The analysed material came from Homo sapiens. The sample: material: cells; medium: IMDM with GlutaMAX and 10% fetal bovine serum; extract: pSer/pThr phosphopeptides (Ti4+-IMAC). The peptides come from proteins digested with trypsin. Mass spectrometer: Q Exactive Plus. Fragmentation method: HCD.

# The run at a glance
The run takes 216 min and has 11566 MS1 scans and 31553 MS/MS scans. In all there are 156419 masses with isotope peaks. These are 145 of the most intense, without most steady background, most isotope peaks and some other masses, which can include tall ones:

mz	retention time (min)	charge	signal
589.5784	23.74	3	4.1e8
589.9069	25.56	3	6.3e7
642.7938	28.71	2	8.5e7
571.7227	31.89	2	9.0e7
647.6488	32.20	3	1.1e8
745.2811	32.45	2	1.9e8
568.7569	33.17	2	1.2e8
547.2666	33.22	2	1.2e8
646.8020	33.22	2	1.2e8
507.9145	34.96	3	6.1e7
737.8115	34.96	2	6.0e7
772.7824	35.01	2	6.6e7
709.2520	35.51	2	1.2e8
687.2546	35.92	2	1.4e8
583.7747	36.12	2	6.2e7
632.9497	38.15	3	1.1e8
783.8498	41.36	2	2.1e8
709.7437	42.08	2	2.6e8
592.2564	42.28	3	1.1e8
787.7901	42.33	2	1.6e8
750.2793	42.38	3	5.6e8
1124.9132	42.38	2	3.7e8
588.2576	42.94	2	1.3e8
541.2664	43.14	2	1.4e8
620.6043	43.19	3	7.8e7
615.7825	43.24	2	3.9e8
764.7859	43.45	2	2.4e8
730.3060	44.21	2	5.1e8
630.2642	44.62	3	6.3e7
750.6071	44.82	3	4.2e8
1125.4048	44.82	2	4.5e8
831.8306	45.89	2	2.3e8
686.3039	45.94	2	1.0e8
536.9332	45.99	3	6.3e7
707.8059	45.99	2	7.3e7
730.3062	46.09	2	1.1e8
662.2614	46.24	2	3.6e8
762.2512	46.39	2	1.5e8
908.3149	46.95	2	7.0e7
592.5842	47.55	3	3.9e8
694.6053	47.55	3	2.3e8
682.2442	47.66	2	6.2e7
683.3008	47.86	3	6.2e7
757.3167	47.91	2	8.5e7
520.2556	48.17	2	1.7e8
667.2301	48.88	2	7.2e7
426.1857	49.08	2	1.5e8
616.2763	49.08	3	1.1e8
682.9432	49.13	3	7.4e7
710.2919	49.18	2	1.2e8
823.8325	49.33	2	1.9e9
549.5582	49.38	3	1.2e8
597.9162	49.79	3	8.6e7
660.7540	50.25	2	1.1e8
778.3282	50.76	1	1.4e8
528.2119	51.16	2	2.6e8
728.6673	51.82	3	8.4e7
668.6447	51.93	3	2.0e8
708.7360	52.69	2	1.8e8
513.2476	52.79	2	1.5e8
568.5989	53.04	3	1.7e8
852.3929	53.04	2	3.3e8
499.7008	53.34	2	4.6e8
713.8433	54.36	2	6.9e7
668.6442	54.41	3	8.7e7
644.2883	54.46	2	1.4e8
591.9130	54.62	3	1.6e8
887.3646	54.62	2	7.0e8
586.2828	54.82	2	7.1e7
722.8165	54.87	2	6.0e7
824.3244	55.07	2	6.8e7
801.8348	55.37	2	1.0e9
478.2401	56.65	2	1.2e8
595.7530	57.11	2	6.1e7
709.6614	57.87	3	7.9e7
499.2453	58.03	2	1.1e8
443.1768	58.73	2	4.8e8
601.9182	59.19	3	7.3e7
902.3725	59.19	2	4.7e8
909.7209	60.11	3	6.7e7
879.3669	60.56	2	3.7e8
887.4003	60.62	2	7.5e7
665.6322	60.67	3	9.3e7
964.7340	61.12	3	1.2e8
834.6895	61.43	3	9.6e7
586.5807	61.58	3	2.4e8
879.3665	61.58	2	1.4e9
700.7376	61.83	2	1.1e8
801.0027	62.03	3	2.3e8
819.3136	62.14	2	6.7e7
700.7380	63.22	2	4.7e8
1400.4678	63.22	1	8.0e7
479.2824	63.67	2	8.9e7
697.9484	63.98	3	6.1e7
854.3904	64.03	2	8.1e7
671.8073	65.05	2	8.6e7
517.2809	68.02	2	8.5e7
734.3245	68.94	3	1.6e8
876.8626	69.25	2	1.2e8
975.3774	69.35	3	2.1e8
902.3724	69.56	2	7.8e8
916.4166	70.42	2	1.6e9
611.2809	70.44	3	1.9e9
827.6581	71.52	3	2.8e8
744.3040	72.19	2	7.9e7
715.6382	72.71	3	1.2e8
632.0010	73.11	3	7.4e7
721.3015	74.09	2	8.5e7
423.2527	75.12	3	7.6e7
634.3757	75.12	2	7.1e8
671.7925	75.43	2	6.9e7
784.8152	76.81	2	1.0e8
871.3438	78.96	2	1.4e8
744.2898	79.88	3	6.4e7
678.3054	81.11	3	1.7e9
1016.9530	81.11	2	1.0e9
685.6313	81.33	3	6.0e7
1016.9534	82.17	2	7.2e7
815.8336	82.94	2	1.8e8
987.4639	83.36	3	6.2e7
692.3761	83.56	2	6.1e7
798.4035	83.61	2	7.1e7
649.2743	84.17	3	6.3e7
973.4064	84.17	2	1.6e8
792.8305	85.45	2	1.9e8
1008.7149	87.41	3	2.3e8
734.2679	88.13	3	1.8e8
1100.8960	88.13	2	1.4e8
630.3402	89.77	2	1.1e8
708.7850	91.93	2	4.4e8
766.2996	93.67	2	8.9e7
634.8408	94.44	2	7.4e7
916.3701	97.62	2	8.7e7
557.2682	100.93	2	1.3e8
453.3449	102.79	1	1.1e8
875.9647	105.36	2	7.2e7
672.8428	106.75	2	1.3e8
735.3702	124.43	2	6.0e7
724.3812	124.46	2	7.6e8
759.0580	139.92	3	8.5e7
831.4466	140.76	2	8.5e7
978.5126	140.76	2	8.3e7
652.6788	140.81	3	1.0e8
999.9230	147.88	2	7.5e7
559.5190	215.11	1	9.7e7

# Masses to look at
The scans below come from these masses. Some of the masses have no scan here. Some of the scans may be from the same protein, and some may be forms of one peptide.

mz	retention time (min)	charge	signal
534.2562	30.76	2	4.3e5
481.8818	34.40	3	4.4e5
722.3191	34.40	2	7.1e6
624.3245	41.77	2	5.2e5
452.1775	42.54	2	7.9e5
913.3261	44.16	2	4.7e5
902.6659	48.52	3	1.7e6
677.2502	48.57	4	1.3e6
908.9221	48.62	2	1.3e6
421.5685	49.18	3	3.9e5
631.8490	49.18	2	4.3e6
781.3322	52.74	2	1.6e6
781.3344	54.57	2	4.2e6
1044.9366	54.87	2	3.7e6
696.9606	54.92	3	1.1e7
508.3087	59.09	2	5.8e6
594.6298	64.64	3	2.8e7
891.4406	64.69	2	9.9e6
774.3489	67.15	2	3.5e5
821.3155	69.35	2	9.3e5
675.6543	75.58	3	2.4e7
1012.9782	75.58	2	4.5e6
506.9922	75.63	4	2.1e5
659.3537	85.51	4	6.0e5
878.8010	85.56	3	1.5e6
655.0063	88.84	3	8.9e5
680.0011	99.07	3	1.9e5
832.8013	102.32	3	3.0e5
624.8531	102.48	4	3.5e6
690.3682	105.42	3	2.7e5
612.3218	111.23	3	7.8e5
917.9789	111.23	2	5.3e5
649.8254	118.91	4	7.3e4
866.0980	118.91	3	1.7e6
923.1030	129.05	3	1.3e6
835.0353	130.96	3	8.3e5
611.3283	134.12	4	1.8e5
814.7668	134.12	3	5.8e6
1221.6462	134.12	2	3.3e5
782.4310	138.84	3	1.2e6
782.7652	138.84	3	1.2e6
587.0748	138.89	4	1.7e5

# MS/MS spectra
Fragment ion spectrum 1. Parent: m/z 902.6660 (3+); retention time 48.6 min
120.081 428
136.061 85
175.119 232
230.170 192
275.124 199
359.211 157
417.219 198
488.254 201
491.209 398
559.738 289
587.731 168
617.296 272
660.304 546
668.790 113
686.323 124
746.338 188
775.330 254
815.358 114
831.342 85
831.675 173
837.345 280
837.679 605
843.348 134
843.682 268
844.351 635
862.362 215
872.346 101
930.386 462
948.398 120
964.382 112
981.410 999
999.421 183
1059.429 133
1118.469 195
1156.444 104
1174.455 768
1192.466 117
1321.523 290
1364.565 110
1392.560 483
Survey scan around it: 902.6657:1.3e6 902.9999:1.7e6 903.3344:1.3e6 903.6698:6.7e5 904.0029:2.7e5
Call: [TMT6plex]-EEEES[Phospho]DEDFAHHS[Phospho]DNEQNR 0.99
Identified fragments: 120.081: imm(F), 175.119: y(1), 230.170: cleaved tag, 275.124: internal HH, 359.211: b(1), 417.219: y(3), 488.254: b(2), 491.209: y(8)-H3PO4^2+, 559.738: y(9)-H3PO4^2+, 617.296: b(3), 660.304: y(5), 668.790: y(11)-H3PO4^2+, 746.338: b(4), 775.330: y(6), 815.358: b(5)-H3PO4, 844.351: y(7)-H3PO4, 930.386: b(6)-H3PO4, 981.410: y(8)-H3PO4, 1059.429: b(7)-H3PO4, 1118.469: y(9)-H3PO4, 1174.455: b(8)-H3PO4, 1321.523: b(9)-H3PO4, 1392.560: b(10)-H3PO4

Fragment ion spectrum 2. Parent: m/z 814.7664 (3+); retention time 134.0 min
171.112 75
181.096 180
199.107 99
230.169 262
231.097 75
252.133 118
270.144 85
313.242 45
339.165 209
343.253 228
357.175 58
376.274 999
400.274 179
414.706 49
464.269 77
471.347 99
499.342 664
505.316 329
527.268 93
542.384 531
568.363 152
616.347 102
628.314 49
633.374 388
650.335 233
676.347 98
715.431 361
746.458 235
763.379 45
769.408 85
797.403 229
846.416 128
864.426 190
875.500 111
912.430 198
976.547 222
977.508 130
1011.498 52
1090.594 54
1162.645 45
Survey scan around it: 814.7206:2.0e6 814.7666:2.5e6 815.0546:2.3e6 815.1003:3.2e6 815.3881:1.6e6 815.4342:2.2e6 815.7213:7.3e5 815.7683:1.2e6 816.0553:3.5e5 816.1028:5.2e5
Call: [TMT6plex]-LGVC[Trioxidation]FDVPTASVTEIQEK[TMT6plex] 0.90
Identified fragments: 171.112: internal PT-CO, 181.096: internal PT-H2O, 199.107: internal PT, 230.169: cleaved tag, 231.097: internal TE, 252.133: internal PTA-H2O, 270.144: internal PTA, 343.253: b(1), 357.175: internal PTAS, 376.274: y(1), 400.274: b(2), 471.347: a(3), 499.342: b(3), 505.316: y(2), 616.347: y(3)-NH3, 633.374: y(3), 650.335: b(4), 746.458: y(4), 769.408: a(5), 797.403: b(5), 875.500: y(5), 912.430: b(6), 976.547: y(6), 1011.498: b(7), 1162.645: y(8)

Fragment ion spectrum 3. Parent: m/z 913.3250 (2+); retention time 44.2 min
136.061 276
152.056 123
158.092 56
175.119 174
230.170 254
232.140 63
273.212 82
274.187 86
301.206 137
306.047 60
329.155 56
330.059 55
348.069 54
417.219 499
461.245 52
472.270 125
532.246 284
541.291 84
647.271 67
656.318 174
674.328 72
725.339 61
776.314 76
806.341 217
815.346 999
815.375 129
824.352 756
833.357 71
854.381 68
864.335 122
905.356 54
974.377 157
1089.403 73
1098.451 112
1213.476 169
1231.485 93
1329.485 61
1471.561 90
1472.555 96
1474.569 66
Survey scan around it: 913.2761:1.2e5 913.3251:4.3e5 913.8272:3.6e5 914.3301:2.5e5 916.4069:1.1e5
Call: [TMT6plex]-AGNS[Phospho]DS[Phospho]EEDDANGR 0.99
Identified fragments: 158.092: y(1)-NH3, 175.119: y(1), 230.170: cleaved tag, 232.140: y(2), 273.212: a(1), 301.206: b(1), 329.155: y(3)-NH3, 417.219: y(4), 472.270: b(3), 532.246: y(5), 541.291: b(4)-H3PO4, 647.271: y(6), 656.318: b(5)-H3PO4, 776.314: y(7), 864.335: parent-H3PO4^2+, 905.356: y(8), 974.377: y(9)-H3PO4, 1089.403: y(10)-H3PO4

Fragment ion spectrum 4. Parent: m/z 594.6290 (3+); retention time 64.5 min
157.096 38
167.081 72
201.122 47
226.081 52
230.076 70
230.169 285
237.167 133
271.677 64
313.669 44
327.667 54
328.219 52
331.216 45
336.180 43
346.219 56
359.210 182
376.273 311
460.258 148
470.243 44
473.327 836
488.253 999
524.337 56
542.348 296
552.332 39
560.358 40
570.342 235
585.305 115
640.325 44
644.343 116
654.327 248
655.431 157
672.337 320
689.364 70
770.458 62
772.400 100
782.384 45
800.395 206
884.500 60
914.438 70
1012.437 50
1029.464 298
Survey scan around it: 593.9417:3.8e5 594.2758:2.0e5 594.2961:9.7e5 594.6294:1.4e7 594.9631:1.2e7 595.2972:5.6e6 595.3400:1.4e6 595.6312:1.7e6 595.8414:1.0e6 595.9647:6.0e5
Call: [TMT6plex]-EEPSQNDIS[Phospho]PK[TMT6plex] 0.99
Identified fragments: 230.076: internal ND, 230.169: cleaved tag, 237.167: y(2)^2+, 271.677: y(3)-H3PO4^2+, 328.219: y(4)-H3PO4^2+, 331.216: a(1), 359.210: b(1), 376.273: y(1), 460.258: a(2), 470.243: b(2)-H2O, 473.327: y(2), 488.253: b(2), 542.348: y(3)-H3PO4, 585.305: b(3), 640.325: y(3), 644.343: a(4), 654.327: b(4)-H2O, 655.431: y(4)-H3PO4, 672.337: b(4), 770.458: y(5)-H3PO4, 772.400: a(5), 782.384: b(5)-H2O, 800.395: b(5), 884.500: y(6)-H3PO4, 914.438: b(6), 1012.437: b(7)-NH3, 1029.464: b(7)

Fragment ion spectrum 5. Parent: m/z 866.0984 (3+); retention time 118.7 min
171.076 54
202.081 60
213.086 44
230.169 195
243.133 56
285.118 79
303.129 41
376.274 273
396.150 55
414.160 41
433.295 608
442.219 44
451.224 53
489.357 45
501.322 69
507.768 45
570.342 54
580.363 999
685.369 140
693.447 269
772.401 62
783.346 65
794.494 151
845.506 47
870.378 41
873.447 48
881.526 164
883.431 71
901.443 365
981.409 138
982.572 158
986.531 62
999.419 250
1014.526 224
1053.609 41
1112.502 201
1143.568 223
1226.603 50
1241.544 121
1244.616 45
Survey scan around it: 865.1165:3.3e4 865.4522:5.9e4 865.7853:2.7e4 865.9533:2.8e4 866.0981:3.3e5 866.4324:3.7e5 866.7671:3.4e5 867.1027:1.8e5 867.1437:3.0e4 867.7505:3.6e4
Call: [TMT6plex]-GTLS[Phospho]DSEIETNSATSTIFGK[TMT6plex] 0.98
Identified fragments: 202.081: internal NS, 230.169: cleaved tag, 243.133: internal EI, 285.118: internal TNS-H2O, 303.129: internal TNS, 376.274: y(1), 433.295: y(2), 501.322: b(3), 570.342: b(4)-H3PO4, 580.363: y(3), 685.369: b(5)-H3PO4, 693.447: y(4), 772.401: b(6)-H3PO4, 783.346: b(5), 794.494: y(5), 870.378: b(6), 881.526: y(6), 901.443: b(7)-H3PO4, 981.409: b(7)-H2O, 982.572: y(7), 999.419: b(7), 1014.526: b(8)-H3PO4, 1053.609: y(8), 1112.502: b(8), 1143.568: b(9)-H3PO4, 1241.544: b(9), 1244.616: b(10)-H3PO4

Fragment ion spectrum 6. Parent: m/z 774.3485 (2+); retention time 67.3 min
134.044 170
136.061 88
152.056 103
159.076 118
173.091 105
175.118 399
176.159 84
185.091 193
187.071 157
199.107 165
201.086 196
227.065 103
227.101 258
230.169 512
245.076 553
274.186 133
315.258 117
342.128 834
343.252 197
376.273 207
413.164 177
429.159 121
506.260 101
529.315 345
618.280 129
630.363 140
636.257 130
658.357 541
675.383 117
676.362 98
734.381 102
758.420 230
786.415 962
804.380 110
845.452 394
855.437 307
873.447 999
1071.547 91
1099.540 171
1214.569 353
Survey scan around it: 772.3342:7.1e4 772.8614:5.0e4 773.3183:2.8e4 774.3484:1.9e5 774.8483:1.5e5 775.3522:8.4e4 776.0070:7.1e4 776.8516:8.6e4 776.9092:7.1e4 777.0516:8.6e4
Call: [TMT6plex]-IGEEQSPEDAED 0.99
Identified fragments: 134.044: y(1), 159.076: internal GE-CO, 173.091: internal AE-CO, 185.091: internal SP, 187.071: internal GE, 199.107: internal PE-CO, 201.086: internal AE, 227.101: internal PE, 230.169: cleaved tag, 245.076: y(2)-H2O, 315.258: a(1), 342.128: internal PED, 343.252: b(1), 413.164: internal PEDA, 429.159: internal SPED, 529.315: b(3), 630.363: a(4), 658.357: b(4), 758.420: a(5), 786.415: b(5), 845.452: a(6), 855.437: b(6)-H2O, 873.447: b(6), 1071.547: a(8), 1099.540: b(8), 1214.569: b(9)

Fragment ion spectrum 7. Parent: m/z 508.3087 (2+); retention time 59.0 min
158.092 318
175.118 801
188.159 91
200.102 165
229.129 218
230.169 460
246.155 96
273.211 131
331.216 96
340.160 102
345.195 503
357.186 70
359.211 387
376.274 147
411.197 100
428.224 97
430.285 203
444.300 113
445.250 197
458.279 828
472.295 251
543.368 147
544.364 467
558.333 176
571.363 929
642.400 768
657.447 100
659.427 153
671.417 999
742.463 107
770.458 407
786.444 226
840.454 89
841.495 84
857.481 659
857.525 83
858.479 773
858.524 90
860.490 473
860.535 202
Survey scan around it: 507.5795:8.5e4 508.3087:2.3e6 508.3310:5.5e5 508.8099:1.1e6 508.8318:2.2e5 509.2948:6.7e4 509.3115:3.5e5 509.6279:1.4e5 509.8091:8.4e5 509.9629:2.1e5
Call: [TMT6plex]-DLIAQAR 0.80; else [TMT6plex]-DLLAQAR 0.20
These differ only by I and L, which have the same mass.
Identified fragments (best match): 158.092: y(1)-NH3, 175.118: y(1), 200.102: internal AQ, 229.129: y(2)-NH3, 230.169: cleaved tag, 246.155: y(2), 345.195: b(1), 357.186: y(3)-NH3, 428.224: y(4)-NH3, 430.285: a(2), 445.250: y(4), 458.279: b(2), 543.368: a(3), 558.333: y(5), 571.363: b(3), 642.400: b(4), 671.417: y(6), 742.463: a(5), 770.458: b(5), 841.495: b(6)

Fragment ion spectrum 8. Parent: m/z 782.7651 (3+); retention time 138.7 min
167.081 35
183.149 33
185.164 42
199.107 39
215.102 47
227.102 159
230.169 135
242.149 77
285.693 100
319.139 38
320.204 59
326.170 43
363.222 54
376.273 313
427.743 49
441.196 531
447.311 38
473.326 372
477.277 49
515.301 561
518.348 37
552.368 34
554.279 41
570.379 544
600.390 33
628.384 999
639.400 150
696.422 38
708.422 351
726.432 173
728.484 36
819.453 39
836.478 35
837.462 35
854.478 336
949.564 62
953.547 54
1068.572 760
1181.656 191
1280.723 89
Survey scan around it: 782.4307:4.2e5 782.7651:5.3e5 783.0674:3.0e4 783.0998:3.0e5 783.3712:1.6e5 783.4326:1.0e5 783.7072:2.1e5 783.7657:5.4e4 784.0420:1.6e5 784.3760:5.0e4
Call: [TMT6plex]-GLDIPEVDLVIQSS[Phospho]PPK[TMT6plex] isolated at M+1 0.98
Identified fragments: 199.107: internal PE-CO, 215.102: internal VD, 227.102: internal PE, 230.169: cleaved tag, 242.149: internal IQ, 285.693: y(3)^2+, 320.204: y(4)-H3PO4^2+, 326.170: internal DIP, 376.273: y(1), 441.196: internal PEVD, 473.326: y(2), 515.301: b(3), 552.368: y(3)-H2O, 554.279: internal PEVDL, 570.379: y(3), 600.390: a(4), 628.384: b(4), 639.400: y(4)-H3PO4, 726.432: y(5)-H3PO4, 854.478: b(6), 953.547: b(7), 1068.572: b(8), 1181.656: b(9), 1280.723: b(10)

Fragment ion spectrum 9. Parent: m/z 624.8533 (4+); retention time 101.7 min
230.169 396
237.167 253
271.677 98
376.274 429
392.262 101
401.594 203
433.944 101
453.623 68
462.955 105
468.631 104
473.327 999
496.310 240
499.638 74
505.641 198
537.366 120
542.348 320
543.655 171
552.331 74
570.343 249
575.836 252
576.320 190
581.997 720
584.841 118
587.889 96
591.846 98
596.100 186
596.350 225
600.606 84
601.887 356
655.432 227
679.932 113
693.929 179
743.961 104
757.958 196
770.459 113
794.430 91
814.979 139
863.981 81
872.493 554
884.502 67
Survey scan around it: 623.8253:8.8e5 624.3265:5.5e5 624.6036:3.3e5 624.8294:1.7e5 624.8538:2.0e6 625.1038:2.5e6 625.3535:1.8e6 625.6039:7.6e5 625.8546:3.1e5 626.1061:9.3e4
Against scan 4, this peptide measures about 714.52 Da heavier. Recurring here: that scan's y(1), y(2) and y(2)^2+.
Call: [TMT6plex]-K[TMT6plex]K[TMT6plex]EEPSQNDIS[Phospho]PK[TMT6plex] 0.99
Identified fragments: 230.169: cleaved tag, 237.167: y(2)^2+, 271.677: y(3)-H3PO4^2+, 376.274: y(1), 401.594: b(4)^3+, 433.944: b(5)^3+, 462.955: b(6)^3+, 473.327: y(2), 505.641: b(7)^3+, 537.366: b(3)^2+, 542.348: y(3)-H3PO4, 543.655: b(8)^3+, 581.997: b(9)^3+, 601.887: b(4)^2+, 655.432: y(4)-H3PO4, 693.929: b(6)^2+, 757.958: b(7)^2+, 770.459: y(5)-H3PO4, 814.979: b(8)^2+, 863.981: b(9)-NH3^2+, 872.493: b(9)^2+, 884.502: y(6)-H3PO4

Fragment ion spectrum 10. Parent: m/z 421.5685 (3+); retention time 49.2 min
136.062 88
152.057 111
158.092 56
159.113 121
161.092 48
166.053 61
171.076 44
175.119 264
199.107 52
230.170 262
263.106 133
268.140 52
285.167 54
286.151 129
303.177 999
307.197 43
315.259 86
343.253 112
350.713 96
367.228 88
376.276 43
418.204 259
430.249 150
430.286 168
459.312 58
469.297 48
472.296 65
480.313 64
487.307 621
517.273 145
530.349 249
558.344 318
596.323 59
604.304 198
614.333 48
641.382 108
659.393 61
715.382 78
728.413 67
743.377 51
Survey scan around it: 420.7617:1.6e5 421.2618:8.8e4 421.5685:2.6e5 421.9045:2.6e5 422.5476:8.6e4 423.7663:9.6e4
Call: [TMT6plex]-ISGATSVDQR 0.99
Identified fragments: 158.092: y(1)-NH3, 175.119: y(1), 230.170: cleaved tag, 285.167: y(2)-H2O, 286.151: y(2)-NH3, 303.177: y(2), 315.259: a(1), 343.253: b(1), 418.204: y(3), 430.286: b(2), 459.312: a(3), 469.297: b(3)-H2O, 487.307: b(3), 517.273: y(4), 530.349: a(4), 558.344: b(4), 604.304: y(5), 641.382: b(5)-H2O, 659.393: b(5), 728.413: b(6)-H2O

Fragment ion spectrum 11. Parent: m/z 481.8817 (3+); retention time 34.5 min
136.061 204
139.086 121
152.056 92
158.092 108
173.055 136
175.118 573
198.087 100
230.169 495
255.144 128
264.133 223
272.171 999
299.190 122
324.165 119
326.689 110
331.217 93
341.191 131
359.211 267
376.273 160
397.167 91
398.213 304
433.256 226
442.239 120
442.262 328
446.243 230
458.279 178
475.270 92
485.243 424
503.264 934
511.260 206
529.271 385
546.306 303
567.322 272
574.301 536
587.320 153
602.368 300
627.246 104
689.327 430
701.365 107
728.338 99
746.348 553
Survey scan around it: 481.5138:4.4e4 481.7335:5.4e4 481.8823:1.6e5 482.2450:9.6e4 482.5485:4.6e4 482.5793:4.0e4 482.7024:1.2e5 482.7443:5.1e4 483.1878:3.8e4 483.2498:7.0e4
Call: [TMT6plex]-ESGADGASTS[Phospho]PR 0.95
Identified fragments: 158.092: y(1)-NH3, 173.055: internal DG, 175.118: y(1), 230.169: cleaved tag, 255.144: y(2)-NH3, 272.171: y(2), 331.217: a(1), 341.191: y(3)-H3PO4, 359.211: b(1), 442.239: y(4)-H3PO4, 446.243: b(2), 475.270: a(3), 503.264: b(3), 529.271: y(5)-H3PO4, 546.306: a(4), 574.301: b(4), 627.246: y(5), 689.327: b(5), 728.338: b(6)-H2O, 746.348: b(6)

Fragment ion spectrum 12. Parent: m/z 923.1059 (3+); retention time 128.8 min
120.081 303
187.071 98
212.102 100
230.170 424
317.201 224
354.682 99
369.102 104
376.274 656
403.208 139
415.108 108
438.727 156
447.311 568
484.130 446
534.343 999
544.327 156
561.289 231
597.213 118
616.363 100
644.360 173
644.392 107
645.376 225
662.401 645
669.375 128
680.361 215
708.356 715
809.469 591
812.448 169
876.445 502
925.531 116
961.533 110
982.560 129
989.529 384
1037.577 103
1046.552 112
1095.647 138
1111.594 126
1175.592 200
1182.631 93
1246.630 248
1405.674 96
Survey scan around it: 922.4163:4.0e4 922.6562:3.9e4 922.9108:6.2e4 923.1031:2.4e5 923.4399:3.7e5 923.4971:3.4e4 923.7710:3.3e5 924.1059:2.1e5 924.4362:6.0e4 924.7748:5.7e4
Call: [TMT6plex]-SPM[Oxidation]FPALGEASS[Phospho]DDDLFQSAK[TMT6plex] 0.60; else [TMT6plex]-SPM[Oxidation]FPALGEAS[Phospho]SDDDLFQSAK[TMT6plex] 0.35
Localization is not certain.
Identified fragments (best match): 120.081: imm(F), 187.071: internal GE, 230.170: cleaved tag, 317.201: b(1), 376.274: y(1), 447.311: y(2), 534.343: y(3), 561.289: b(3), 644.360: b(4)-CH4SO, 644.392: y(4)-H2O, 645.376: y(4)-NH3, 662.401: y(4), 680.361: a(4), 708.356: b(4), 809.469: y(5), 812.448: b(6)-CH4SO, 876.445: b(6), 925.531: b(7)-CH4SO, 961.533: a(7), 989.529: b(7), 1037.577: y(7), 1046.552: b(8), 1111.594: b(9)-CH4SO, 1175.592: b(9), 1182.631: b(10)-CH4SO, 1246.630: b(10)

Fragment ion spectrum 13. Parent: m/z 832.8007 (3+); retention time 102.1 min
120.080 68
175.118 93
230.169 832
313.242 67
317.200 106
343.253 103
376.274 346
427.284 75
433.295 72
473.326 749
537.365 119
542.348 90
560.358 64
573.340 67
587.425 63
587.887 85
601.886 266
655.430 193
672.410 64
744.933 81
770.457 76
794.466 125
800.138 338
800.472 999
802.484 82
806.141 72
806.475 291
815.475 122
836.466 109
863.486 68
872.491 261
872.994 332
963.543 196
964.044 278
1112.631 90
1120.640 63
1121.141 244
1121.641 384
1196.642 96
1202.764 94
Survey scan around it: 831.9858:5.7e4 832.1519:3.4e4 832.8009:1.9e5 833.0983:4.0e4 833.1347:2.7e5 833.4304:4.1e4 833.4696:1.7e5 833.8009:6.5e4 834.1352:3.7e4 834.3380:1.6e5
Same neutral mass as scan 9, in a different charge state and at about the same time. The peaks in common include scan 9's b(3)^2+, b(4)^2+, b(9)^2+, y(1) and y(2).
Call: [TMT6plex]-K[TMT6plex]K[TMT6plex]EEPSQNDIS[Phospho]PK[TMT6plex] 0.99
Identified fragments: 230.169: cleaved tag, 376.274: y(1), 473.326: y(2), 537.365: b(3)^2+, 542.348: y(3)-H3PO4, 587.425: b(1), 601.886: b(4)^2+, 655.430: y(4)-H3PO4, 770.457: y(5)-H3PO4, 800.138: parent-H3PO4^3+, 863.486: b(9)-H2O^2+, 872.491: b(9)^2+, 872.994: b(9)^2+ isotope, 963.543: b(11)-H3PO4^2+, 964.044: b(11)-H3PO4^2+ isotope, 1196.642: y(9)-H3PO4, 1202.764: b(4)

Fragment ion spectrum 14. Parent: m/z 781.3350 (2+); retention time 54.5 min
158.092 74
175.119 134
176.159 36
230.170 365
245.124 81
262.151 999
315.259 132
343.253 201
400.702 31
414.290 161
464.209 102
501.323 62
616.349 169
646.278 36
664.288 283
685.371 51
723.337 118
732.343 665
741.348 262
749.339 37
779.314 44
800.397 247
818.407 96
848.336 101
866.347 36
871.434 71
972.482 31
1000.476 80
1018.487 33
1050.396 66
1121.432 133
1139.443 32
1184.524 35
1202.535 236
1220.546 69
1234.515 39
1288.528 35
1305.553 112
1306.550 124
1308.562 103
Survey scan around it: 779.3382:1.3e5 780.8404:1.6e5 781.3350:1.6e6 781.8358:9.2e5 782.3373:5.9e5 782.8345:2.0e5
Call: [TMT6plex]-LASDS[Phospho]DAESDSR 0.99
Identified fragments: 158.092: y(1)-NH3, 175.119: y(1), 230.170: cleaved tag, 245.124: y(2)-NH3, 262.151: y(2), 315.259: a(1), 343.253: b(1), 414.290: b(2), 464.209: y(4), 501.323: b(3), 616.349: b(4), 646.278: y(6)-H2O, 664.288: y(6), 685.371: b(5)-H3PO4, 732.343: parent-H3PO4^2+, 779.314: y(7), 800.397: b(6)-H3PO4, 848.336: y(8)-H3PO4, 871.434: b(7)-H3PO4, 1000.476: b(8)-H3PO4, 1050.396: y(10)-H3PO4, 1121.432: y(11)-H3PO4, 1202.535: b(10)-H3PO4

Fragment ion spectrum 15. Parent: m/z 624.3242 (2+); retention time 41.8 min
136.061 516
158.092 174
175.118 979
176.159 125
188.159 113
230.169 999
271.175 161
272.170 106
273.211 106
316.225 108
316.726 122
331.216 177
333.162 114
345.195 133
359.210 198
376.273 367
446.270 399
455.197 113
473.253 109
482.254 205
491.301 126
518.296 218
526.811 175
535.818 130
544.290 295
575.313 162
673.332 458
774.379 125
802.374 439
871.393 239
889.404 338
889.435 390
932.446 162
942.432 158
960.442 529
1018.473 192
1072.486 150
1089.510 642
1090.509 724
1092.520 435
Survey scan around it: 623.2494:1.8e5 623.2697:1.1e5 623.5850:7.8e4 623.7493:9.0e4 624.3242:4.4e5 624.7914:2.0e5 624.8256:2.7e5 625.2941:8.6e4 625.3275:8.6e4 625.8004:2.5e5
Call: [TMT6plex]-EGGAEESAIR 0.99
Identified fragments: 158.092: y(1)-NH3, 175.118: y(1), 230.169: cleaved tag, 271.175: y(2)-NH3, 331.216: a(1), 359.210: b(1), 446.270: y(4), 473.253: b(3), 544.290: b(4), 575.313: y(5), 673.332: b(5), 774.379: a(6), 802.374: b(6), 871.393: b(7)-H2O, 889.404: b(7), 889.435: y(9), 932.446: a(8), 942.432: b(8)-H2O, 960.442: b(8)

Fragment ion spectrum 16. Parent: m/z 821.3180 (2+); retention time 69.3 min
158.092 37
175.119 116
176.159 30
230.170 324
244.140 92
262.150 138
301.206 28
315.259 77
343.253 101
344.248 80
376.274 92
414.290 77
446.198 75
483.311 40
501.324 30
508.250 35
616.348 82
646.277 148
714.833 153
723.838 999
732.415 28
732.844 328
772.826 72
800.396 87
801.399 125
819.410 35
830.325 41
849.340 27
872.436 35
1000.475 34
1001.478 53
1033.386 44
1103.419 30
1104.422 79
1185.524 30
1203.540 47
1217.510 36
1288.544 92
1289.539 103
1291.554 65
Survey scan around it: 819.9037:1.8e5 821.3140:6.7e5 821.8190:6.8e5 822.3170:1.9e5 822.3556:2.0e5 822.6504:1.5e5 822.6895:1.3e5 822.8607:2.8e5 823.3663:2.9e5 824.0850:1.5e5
Relative to scan 14, this peptide measures about 79.97 Da heavier. Recurring here: that scan's b(1), b(2), b(3), b(4), y(1) and y(2).
Call: [TMT6plex]-LASDS[Phospho]DAES[Phospho]DSR 0.85; else [TMT6plex]-LASDS[Phospho]DAESDS[Phospho]R 0.10
Localization is not certain.
Identified fragments (best match): 158.092: y(1)-NH3, 175.119: y(1), 230.170: cleaved tag, 244.140: y(2)-H2O, 262.150: y(2), 315.259: a(1), 343.253: b(1), 414.290: b(2), 446.198: y(4)-H3PO4, 483.311: b(3)-H2O, 501.324: b(3), 616.348: b(4), 646.277: y(6)-H3PO4, 800.396: b(6)-H3PO4, 1000.475: b(8)-H3PO4

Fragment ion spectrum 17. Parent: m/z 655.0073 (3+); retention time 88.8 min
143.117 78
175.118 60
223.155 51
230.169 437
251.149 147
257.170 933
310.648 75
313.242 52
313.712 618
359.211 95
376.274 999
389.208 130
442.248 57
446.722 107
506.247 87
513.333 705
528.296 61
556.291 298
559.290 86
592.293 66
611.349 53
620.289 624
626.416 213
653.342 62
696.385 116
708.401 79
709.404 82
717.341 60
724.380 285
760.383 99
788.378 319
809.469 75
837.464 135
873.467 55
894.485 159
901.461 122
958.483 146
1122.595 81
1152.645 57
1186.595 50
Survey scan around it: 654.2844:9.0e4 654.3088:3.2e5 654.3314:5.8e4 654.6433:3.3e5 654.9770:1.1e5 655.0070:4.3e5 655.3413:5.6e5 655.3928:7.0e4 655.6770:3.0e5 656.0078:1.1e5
Call: [TMT6plex]-EAEDNIREMLMARR 0.50
Identified fragments: 175.118: y(1), 230.169: cleaved tag, 359.211: b(1), 389.208: y(6)^2+, 559.290: b(3), 760.383: y(6)-NH3, 788.378: b(5), 901.461: b(6), 1186.595: b(8)

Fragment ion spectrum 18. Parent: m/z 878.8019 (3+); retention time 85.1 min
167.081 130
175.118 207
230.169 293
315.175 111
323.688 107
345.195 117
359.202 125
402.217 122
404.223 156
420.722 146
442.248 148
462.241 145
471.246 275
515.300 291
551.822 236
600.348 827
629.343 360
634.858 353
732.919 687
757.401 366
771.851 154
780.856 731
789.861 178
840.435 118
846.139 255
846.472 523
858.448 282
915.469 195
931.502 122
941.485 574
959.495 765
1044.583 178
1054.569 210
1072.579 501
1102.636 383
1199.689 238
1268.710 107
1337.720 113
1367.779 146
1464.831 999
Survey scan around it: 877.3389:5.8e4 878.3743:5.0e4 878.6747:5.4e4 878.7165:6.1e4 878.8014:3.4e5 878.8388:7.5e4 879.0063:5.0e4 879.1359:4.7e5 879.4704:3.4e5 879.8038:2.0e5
Call: [TMT6plex]-DGLNQTTIPVS[Phospho]PPSTTK[TMT6plex]PSR 0.99
Identified fragments: 175.118: y(1), 230.169: cleaved tag, 345.195: b(1), 359.202: y(3), 402.217: b(2), 515.300: b(3), 551.822: y(8)^2+, 600.348: y(9)^2+, 629.343: b(4), 634.858: y(10)-H3PO4^2+, 732.919: y(12)-H3PO4^2+, 757.401: b(5), 840.435: b(6)-H2O, 846.139: parent-H3PO4^3+, 846.472: parent-H3PO4^3+ isotope, 858.448: b(6), 931.502: a(7), 941.485: b(7)-H2O, 959.495: b(7), 1044.583: a(8), 1054.569: b(8)-H2O, 1072.579: b(8), 1102.636: y(8), 1199.689: y(9), 1268.710: b(10), 1337.720: b(11)-H3PO4, 1367.779: y(11)-H3PO4, 1464.831: y(12)-H3PO4

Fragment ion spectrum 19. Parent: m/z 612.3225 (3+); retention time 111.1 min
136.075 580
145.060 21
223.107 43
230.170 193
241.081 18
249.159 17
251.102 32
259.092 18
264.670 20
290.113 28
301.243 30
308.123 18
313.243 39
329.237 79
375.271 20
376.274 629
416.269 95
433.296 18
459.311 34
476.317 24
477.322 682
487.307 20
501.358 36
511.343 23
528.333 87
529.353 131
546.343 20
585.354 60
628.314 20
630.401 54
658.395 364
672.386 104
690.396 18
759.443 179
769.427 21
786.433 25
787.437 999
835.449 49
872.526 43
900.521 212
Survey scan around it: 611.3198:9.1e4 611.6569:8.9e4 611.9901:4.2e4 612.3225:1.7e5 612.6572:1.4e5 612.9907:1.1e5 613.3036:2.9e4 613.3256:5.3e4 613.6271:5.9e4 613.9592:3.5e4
Call: [TMT6plex]-VSLEEIYSGC[Trioxidation]TK[TMT6plex] 0.90
Identified fragments: 136.075: imm(Y), 145.060: internal SG, 223.107: internal YS-CO, 230.170: cleaved tag, 241.081: internal EE-H2O, 251.102: internal YS, 259.092: internal EE, 290.113: internal YSG-H2O, 301.243: a(1), 308.123: internal YSG, 329.237: b(1), 376.274: y(1), 416.269: b(2), 459.311: y(2)-H2O, 477.322: y(2), 501.358: a(3), 511.343: b(3)-H2O, 529.353: b(3), 628.314: y(3), 630.401: a(4), 658.395: b(4), 759.443: a(5), 769.427: b(5)-H2O, 787.437: b(5), 872.526: a(6), 900.521: b(6)

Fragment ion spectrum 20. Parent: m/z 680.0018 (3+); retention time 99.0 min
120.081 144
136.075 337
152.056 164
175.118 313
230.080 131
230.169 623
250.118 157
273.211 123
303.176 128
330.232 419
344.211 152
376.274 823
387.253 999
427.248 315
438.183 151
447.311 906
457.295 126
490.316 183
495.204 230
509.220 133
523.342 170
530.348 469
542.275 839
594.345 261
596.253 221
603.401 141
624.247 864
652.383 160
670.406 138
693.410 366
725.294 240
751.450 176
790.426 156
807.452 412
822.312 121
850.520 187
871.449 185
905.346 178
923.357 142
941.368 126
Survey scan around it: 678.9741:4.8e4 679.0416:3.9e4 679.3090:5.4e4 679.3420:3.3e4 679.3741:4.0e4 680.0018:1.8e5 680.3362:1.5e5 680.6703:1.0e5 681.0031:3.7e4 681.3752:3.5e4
Call: [TMT6plex]-NC[Trioxidation]ETDTLINYM[Oxidation]AK[TMT6plex] 0.90
Identified fragments: 136.075: imm(Y), 230.169: cleaved tag, 344.211: b(1), 376.274: y(1), 447.311: y(2), 495.204: b(2), 530.348: y(3)-CH4SO, 594.345: y(3), 596.253: a(3), 624.247: b(3), 693.410: y(4)-CH4SO, 725.294: b(4), 807.452: y(5)-CH4SO, 822.312: b(5)-H2O, 871.449: y(5), 923.357: b(6)-H2O, 941.368: b(6)

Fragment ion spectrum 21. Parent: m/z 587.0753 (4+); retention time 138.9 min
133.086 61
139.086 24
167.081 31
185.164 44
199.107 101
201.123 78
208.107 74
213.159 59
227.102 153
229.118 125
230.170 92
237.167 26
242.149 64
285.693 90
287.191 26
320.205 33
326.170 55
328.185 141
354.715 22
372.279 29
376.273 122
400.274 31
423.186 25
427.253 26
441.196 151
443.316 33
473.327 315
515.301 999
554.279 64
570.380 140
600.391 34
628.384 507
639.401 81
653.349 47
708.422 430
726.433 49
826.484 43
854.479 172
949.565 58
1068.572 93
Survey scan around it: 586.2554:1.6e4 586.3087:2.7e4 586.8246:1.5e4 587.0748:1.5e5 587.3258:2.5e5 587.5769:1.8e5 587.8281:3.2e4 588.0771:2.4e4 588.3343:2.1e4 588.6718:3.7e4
Call: [TMT6plex]-GLDIPEVDLVIQSS[Phospho]PPK[TMT6plex] 0.98
Identified fragments: 185.164: internal LV-CO, 199.107: internal PE-CO, 201.123: internal LD-CO, 213.159: internal LV, 227.102: internal PE, 229.118: internal LD, 230.170: cleaved tag, 237.167: y(2)^2+, 242.149: internal IQ, 285.693: y(3)^2+, 287.191: b(1), 320.205: y(4)-H3PO4^2+, 326.170: internal DIP, 328.185: internal VDL, 372.279: a(2), 376.273: y(1), 400.274: b(2), 427.253: internal VDLV, 441.196: internal PEVD, 473.327: y(2), 515.301: b(3), 554.279: internal PEVDL, 570.380: y(3), 600.391: a(4), 628.384: b(4), 639.401: y(4)-H3PO4, 653.349: internal PEVDLV, 726.433: y(5)-H3PO4, 826.484: a(6), 854.479: b(6), 1068.572: b(8)

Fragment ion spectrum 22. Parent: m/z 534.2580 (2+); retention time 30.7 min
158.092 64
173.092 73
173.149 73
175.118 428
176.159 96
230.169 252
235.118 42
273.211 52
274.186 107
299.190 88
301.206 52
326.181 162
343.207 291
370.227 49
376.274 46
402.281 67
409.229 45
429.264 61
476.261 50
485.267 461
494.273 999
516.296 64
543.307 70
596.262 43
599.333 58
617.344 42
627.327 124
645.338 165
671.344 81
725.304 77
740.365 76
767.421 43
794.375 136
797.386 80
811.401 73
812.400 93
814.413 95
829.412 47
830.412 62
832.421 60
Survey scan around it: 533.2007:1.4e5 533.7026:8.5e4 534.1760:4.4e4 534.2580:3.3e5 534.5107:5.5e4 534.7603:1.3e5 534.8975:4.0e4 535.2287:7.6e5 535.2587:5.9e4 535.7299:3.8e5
Call: [TMT6plex]-S[Phospho]AQEPAR 0.99
Identified fragments: 158.092: y(1)-NH3, 175.118: y(1), 230.169: cleaved tag, 326.181: y(3)-NH3, 343.207: y(3), 370.227: b(2)-H3PO4, 485.267: parent-H3PO4^2+, 596.262: b(3), 627.327: b(4)-H3PO4, 671.344: y(6), 725.304: b(4)

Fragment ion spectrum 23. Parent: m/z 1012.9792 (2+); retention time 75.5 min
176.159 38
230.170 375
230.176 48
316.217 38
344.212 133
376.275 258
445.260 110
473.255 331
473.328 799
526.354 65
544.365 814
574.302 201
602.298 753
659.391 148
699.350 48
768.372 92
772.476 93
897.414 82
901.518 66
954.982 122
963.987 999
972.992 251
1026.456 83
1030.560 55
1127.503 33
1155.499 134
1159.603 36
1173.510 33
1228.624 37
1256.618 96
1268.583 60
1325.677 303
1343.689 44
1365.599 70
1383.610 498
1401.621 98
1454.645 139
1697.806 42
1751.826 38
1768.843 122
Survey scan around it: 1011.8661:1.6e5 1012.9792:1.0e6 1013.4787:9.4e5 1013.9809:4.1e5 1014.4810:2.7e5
Call: [TMT6plex]-NEEPS[Phospho]EEEIDAPK[TMT6plex] 0.99
Identified fragments: 230.170: cleaved tag, 316.217: a(1), 344.212: b(1), 376.275: y(1), 445.260: a(2), 473.255: b(2), 473.328: y(2), 526.354: y(3)-H2O, 544.365: y(3), 574.302: a(3), 602.298: b(3), 659.391: y(4), 699.350: b(4), 768.372: b(5)-H3PO4, 772.476: y(5), 897.414: b(6)-H3PO4, 901.518: y(6), 963.987: parent-H3PO4^2+, 1026.456: b(7)-H3PO4, 1030.560: y(7), 1155.499: b(8)-H3PO4, 1159.603: y(8), 1228.624: y(9)-H3PO4, 1268.583: b(9)-H3PO4, 1325.677: y(10)-H3PO4, 1383.610: b(10)-H3PO4, 1454.645: b(11)-H3PO4

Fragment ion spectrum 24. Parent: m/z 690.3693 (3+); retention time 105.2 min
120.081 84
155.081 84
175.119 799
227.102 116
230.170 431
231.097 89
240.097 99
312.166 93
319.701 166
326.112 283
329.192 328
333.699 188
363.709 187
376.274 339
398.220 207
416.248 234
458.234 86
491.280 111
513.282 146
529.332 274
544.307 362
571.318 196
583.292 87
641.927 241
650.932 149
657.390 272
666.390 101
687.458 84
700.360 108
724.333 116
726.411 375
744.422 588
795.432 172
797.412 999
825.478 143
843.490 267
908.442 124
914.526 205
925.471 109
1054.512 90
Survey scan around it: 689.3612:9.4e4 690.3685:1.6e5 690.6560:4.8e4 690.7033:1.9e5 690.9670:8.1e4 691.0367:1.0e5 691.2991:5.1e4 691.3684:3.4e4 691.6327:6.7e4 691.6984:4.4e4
Call: [TMT6plex]-WQLSVATEQPELEGPR 0.99
Identified fragments: 155.081: internal GP, 175.119: y(1), 227.102: internal PE, 230.170: cleaved tag, 231.097: internal TE, 312.166: y(3)-NH3, 329.192: y(3), 416.248: b(1), 458.234: y(4), 544.307: b(2), 571.318: y(5), 657.390: b(3), 700.360: y(6), 726.411: b(4)-H2O, 744.422: b(4), 797.412: y(7), 825.478: b(5)-H2O, 843.490: b(5), 908.442: y(8)-NH3, 914.526: b(6), 925.471: y(8), 1054.512: y(9)

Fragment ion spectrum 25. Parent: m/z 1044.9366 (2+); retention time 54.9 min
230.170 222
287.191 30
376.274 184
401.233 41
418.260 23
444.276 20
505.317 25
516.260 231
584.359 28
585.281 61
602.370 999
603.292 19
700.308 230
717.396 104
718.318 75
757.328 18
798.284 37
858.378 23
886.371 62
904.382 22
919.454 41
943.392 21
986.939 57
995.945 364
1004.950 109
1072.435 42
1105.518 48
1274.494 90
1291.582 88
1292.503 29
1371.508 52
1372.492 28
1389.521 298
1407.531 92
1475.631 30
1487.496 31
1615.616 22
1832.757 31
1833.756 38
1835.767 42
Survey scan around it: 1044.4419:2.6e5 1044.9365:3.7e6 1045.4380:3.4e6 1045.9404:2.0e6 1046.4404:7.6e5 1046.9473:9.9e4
Call: [TMT6plex]-GNDS[Phospho]DGEGESDDPEK[TMT6plex] 0.99
Identified fragments: 230.170: cleaved tag, 287.191: b(1), 376.274: y(1), 401.233: b(2), 505.317: y(2), 516.260: b(3), 584.359: y(3)-H2O, 585.281: b(4)-H3PO4, 602.370: y(3), 700.308: b(5)-H3PO4, 717.396: y(4), 757.328: b(6)-H3PO4, 798.284: b(5), 886.371: b(7)-H3PO4, 919.454: y(6), 943.392: b(8)-H3PO4, 995.945: parent-H3PO4^2+, 1072.435: b(9)-H3PO4, 1105.518: y(8), 1274.494: b(11)-H3PO4, 1291.582: y(10), 1389.521: b(12)-H3PO4, 1475.631: y(12)-H3PO4, 1487.496: b(12), 1615.616: b(14)-H3PO4

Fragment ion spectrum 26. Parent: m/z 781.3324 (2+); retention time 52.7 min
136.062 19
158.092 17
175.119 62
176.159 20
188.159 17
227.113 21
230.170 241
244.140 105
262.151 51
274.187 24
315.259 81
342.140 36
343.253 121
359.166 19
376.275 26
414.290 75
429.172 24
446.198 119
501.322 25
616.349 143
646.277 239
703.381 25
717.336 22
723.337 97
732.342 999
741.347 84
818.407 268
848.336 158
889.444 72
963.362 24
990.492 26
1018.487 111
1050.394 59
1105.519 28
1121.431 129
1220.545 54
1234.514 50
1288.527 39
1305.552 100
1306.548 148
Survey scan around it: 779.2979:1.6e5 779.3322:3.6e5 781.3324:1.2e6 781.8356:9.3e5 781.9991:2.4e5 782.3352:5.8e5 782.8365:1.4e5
The same precursor as scan 14, but 2 min earlier. A modification may sit on another residue here, which would move the fragments between the two sites. Recurring here: scan 14's b(1), b(2), b(3), b(4) and y(1).
Call: [TMT6plex]-LASDSDAESDS[Phospho]R 0.98
Identified fragments: 158.092: y(1)-NH3, 175.119: y(1), 230.170: cleaved tag, 244.140: y(2)-H3PO4, 315.259: a(1), 343.253: b(1), 359.166: y(3)-H3PO4, 414.290: b(2), 446.198: y(4)-H3PO4, 501.322: b(3), 616.349: b(4), 646.277: y(6)-H3PO4, 703.381: b(5), 732.342: parent-H3PO4^2+, 818.407: b(6), 848.336: y(8)-H3PO4, 889.444: b(7), 963.362: y(9)-H3PO4, 990.492: a(8), 1018.487: b(8), 1050.394: y(10)-H3PO4, 1105.519: b(9), 1121.431: y(11)-H3PO4, 1220.545: b(10)

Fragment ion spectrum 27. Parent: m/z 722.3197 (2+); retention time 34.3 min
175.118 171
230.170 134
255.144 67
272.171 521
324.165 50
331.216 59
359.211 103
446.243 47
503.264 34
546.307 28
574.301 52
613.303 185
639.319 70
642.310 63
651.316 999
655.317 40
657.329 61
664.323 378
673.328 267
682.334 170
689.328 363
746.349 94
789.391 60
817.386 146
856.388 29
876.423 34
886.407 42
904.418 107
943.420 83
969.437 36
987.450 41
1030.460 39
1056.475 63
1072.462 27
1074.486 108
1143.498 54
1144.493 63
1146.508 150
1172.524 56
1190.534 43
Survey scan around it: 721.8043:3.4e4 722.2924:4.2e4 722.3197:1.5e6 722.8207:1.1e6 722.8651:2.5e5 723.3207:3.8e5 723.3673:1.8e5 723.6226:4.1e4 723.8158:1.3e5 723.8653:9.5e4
Same neutral mass as scan 11, in a different charge state and at about the same time. The peaks in common include scan 11's b(1), b(2), b(3), b(4), b(5), b(6), y(1) and y(2).
Call: [TMT6plex]-ESGADGASTS[Phospho]PR 0.98
Identified fragments: 175.118: y(1), 230.170: cleaved tag, 255.144: y(2)-NH3, 272.171: y(2), 331.216: a(1), 359.211: b(1), 446.243: b(2), 503.264: b(3), 546.307: a(4), 574.301: b(4), 657.329: y(7)-H3PO4, 673.328: parent-H3PO4^2+, 689.328: b(5), 746.349: b(6), 789.391: a(7), 817.386: b(7), 876.423: a(8), 886.407: b(8)-H2O, 904.418: b(8), 987.450: b(9)-H2O, 1074.486: b(10)-H3PO4

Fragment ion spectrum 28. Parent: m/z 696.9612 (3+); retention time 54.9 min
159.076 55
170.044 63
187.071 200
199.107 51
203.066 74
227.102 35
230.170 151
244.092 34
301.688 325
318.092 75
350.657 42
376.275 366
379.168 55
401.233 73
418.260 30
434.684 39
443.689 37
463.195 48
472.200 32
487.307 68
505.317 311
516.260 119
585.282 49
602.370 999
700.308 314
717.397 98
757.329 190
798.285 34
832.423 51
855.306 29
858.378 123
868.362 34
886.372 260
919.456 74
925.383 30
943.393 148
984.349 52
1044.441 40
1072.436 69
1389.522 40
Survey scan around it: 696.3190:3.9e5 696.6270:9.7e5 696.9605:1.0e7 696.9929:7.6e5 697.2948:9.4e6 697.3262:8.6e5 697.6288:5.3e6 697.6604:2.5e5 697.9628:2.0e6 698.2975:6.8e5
The same neutral mass as scan 25, in a different charge state and at about the same time. Shared peaks include scan 25's b(2), b(3), b(5), y(1), y(2), y(3), y(4) and y(6).
Call: [TMT6plex]-GNDS[Phospho]DGEGESDDPEK[TMT6plex] 0.99
Identified fragments: 159.076: internal GE-CO, 187.071: internal GE, 199.107: internal PE-CO, 203.066: internal SD, 227.102: internal PE, 230.170: cleaved tag, 244.092: internal GEG, 301.688: y(3)^2+, 318.092: internal SDD, 376.275: y(1), 401.233: b(2), 487.307: y(2)-H2O, 505.317: y(2), 516.260: b(3), 585.282: b(4)-H3PO4, 602.370: y(3), 700.308: b(5)-H3PO4, 717.397: y(4), 757.329: b(6)-H3PO4, 798.285: b(5), 832.423: y(5), 855.306: b(6), 886.372: b(7)-H3PO4, 919.456: y(6), 943.393: b(8)-H3PO4, 984.349: b(7), 1072.436: b(9)-H3PO4, 1389.522: b(12)-H3PO4

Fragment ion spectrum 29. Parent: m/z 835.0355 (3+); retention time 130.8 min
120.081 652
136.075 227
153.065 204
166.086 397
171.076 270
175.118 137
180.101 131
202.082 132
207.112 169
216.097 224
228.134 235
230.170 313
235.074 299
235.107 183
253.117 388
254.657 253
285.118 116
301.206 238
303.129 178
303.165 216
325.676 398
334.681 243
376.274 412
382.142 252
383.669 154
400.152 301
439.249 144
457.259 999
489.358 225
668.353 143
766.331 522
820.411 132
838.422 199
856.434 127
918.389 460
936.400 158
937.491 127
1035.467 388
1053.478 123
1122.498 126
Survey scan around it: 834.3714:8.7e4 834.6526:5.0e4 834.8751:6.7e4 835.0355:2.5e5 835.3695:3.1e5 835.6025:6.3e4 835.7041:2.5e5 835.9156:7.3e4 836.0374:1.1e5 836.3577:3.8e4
Call: [TMT6plex]-ASS[Phospho]PNSTVSNTSTEGFGGIM[Oxidation]SF 0.80; else [TMT6plex]-AS[Phospho]SPNSTVSNTSTEGFGGIM[Oxidation]SF 0.10
Localization is not certain.
Identified fragments (best match): 120.081: imm(F), 166.086: y(1), 202.082: internal NS, 216.097: internal NT, 228.134: internal GGI, 230.170: cleaved tag, 235.074: internal M[Oxidation]S, 235.107: y(2)-H2O, 253.117: y(2), 285.118: internal NST-H2O, 301.206: b(1), 303.129: internal NST, 382.142: y(3)-H2O, 400.152: y(3), 457.259: b(3)-H3PO4, 668.353: b(5)-H3PO4, 766.331: b(5), 856.434: b(7)-H3PO4, 936.400: b(7)-H2O, 1035.467: b(8)-H2O, 1053.478: b(8), 1122.498: b(9)-H2O

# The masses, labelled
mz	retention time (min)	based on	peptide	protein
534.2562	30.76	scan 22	[TMT6plex]-S[Phospho]AQEPAR	DNAJB1
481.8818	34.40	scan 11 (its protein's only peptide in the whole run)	[TMT6plex]-ESGADGASTS[Phospho]PR	TADA3 (rests on one peptide)
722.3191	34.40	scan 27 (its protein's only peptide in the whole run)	[TMT6plex]-ESGADGASTS[Phospho]PR	TADA3 (rests on one peptide)
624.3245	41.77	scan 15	[TMT6plex]-EGGAEESAIR	SEC24C
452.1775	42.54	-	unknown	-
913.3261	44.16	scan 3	[TMT6plex]-AGNS[Phospho]DS[Phospho]EEDDANGR	WASHC2A (or a close relative)
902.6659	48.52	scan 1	[TMT6plex]-EEEES[Phospho]DEDFAHHS[Phospho]DNEQNR	WASHC2A
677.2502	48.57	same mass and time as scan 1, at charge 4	[TMT6plex]-EEEES[Phospho]DEDFAHHS[Phospho]DNEQNR	WASHC2A
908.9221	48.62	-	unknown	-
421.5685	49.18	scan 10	[TMT6plex]-ISGATSVDQR	DDX21
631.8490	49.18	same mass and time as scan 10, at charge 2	[TMT6plex]-ISGATSVDQR	DDX21
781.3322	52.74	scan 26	[TMT6plex]-LASDSDAESDS[Phospho]R	MADD
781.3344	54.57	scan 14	[TMT6plex]-LASDS[Phospho]DAESDSR	MADD
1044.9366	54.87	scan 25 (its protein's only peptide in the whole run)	[TMT6plex]-GNDS[Phospho]DGEGESDDPEK[TMT6plex]	VPS4B (rests on one peptide)
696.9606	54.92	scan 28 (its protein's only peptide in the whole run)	[TMT6plex]-GNDS[Phospho]DGEGESDDPEK[TMT6plex]	VPS4B (rests on one peptide)
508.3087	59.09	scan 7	[TMT6plex]-DLIAQAR (I or L uncertain)	DDX21 (or a close relative)
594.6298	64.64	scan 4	[TMT6plex]-EEPSQNDIS[Phospho]PK[TMT6plex]	DDX21
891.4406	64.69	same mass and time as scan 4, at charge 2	[TMT6plex]-EEPSQNDIS[Phospho]PK[TMT6plex]	DDX21
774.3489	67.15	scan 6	[TMT6plex]-IGEEQSPEDAED	RBBP4
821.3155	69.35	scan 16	[TMT6plex]-LASDS[Phospho]DAES[Phospho]DSR (site uncertain)	MADD
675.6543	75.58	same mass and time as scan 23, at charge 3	[TMT6plex]-NEEPS[Phospho]EEEIDAPK[TMT6plex]	DDX21
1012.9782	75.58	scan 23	[TMT6plex]-NEEPS[Phospho]EEEIDAPK[TMT6plex]	DDX21
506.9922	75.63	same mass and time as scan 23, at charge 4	[TMT6plex]-NEEPS[Phospho]EEEIDAPK[TMT6plex]	DDX21
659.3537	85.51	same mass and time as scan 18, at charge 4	[TMT6plex]-DGLNQTTIPVS[Phospho]PPSTTK[TMT6plex]PSR	LARP4
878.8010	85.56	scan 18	[TMT6plex]-DGLNQTTIPVS[Phospho]PPSTTK[TMT6plex]PSR	LARP4
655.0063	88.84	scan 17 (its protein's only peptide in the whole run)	[TMT6plex]-EAEDNIREMLMARR (only a guess)	PFDN1, if the peptide is right (rests on one peptide)
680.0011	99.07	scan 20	[TMT6plex]-NC[Trioxidation]ETDTLINYM[Oxidation]AK[TMT6plex]	SEC24C
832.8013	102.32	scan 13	[TMT6plex]-K[TMT6plex]K[TMT6plex]EEPSQNDIS[Phospho]PK[TMT6plex]	DDX21
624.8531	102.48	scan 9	[TMT6plex]-K[TMT6plex]K[TMT6plex]EEPSQNDIS[Phospho]PK[TMT6plex]	DDX21
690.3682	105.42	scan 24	[TMT6plex]-WQLSVATEQPELEGPR	DDX21
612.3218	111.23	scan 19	[TMT6plex]-VSLEEIYSGC[Trioxidation]TK[TMT6plex]	DNAJB1 (or a close relative)
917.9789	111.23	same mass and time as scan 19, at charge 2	[TMT6plex]-VSLEEIYSGC[Trioxidation]TK[TMT6plex]	DNAJB1 (or a close relative)
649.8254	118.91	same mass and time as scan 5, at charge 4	[TMT6plex]-GTLS[Phospho]DSEIETNSATSTIFGK[TMT6plex]	MADD
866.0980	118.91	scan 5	[TMT6plex]-GTLS[Phospho]DSEIETNSATSTIFGK[TMT6plex]	MADD
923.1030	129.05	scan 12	[TMT6plex]-SPM[Oxidation]FPALGEASS[Phospho]DDDLFQSAK[TMT6plex] (site uncertain)	WASHC2A (or a close relative)
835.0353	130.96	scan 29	[TMT6plex]-ASS[Phospho]PNSTVSNTSTEGFGGIM[Oxidation]SF (site uncertain)	MADD
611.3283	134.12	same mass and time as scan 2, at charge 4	[TMT6plex]-LGVC[Trioxidation]FDVPTASVTEIQEK[TMT6plex]	DDX21
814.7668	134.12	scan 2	[TMT6plex]-LGVC[Trioxidation]FDVPTASVTEIQEK[TMT6plex]	DDX21
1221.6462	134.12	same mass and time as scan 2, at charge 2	[TMT6plex]-LGVC[Trioxidation]FDVPTASVTEIQEK[TMT6plex]	DDX21
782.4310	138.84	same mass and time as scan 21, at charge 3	[TMT6plex]-GLDIPEVDLVIQSS[Phospho]PPK[TMT6plex]	DDX21
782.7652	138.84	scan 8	[TMT6plex]-GLDIPEVDLVIQSS[Phospho]PPK[TMT6plex] isolated at M+1	DDX21
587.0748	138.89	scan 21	[TMT6plex]-GLDIPEVDLVIQSS[Phospho]PPK[TMT6plex]	DDX21

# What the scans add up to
- Scans 1, 3 and 12: 3 peptides of WASH complex subunit 2A (WASHC2A, Q641Q2). These scans cover residues 155-168, 226-244 and 1169-1189 of its 1341 residues. 2 of the peptides could also come from a close relative.
- Scans 2, 4, 7, 8, 9, 10, 13, 21, 23 and 24: 8 peptides of Nucleolar RNA helicase 2 (DDX21, Q9NR30). These scans cover residues 79-91, 117-129, 225-231, 500-516, 618-627, 679-696 and 703-718 of its 783 residues. 1 of the peptides could also come from a close relative.
- Scans 5, 14, 16, 26 and 29: 3 peptides of MAP kinase-activating death domain protein (MADD, Q8WXG6). These scans cover residues 816-849 and 1236-1255 of its 1647 residues.
- Scans 15 and 20: 2 peptides of Protein transport protein Sec24C (SEC24C, P53992). These scans cover residues 537-546 and 841-853 of its 1094 residues.
- Scans 19 and 22: 2 peptides of DnaJ homolog subfamily B member 1 (DNAJB1, P25685). These scans cover residues 151-157 and 170-181 of its 340 residues. 1 of the peptides could also come from a close relative.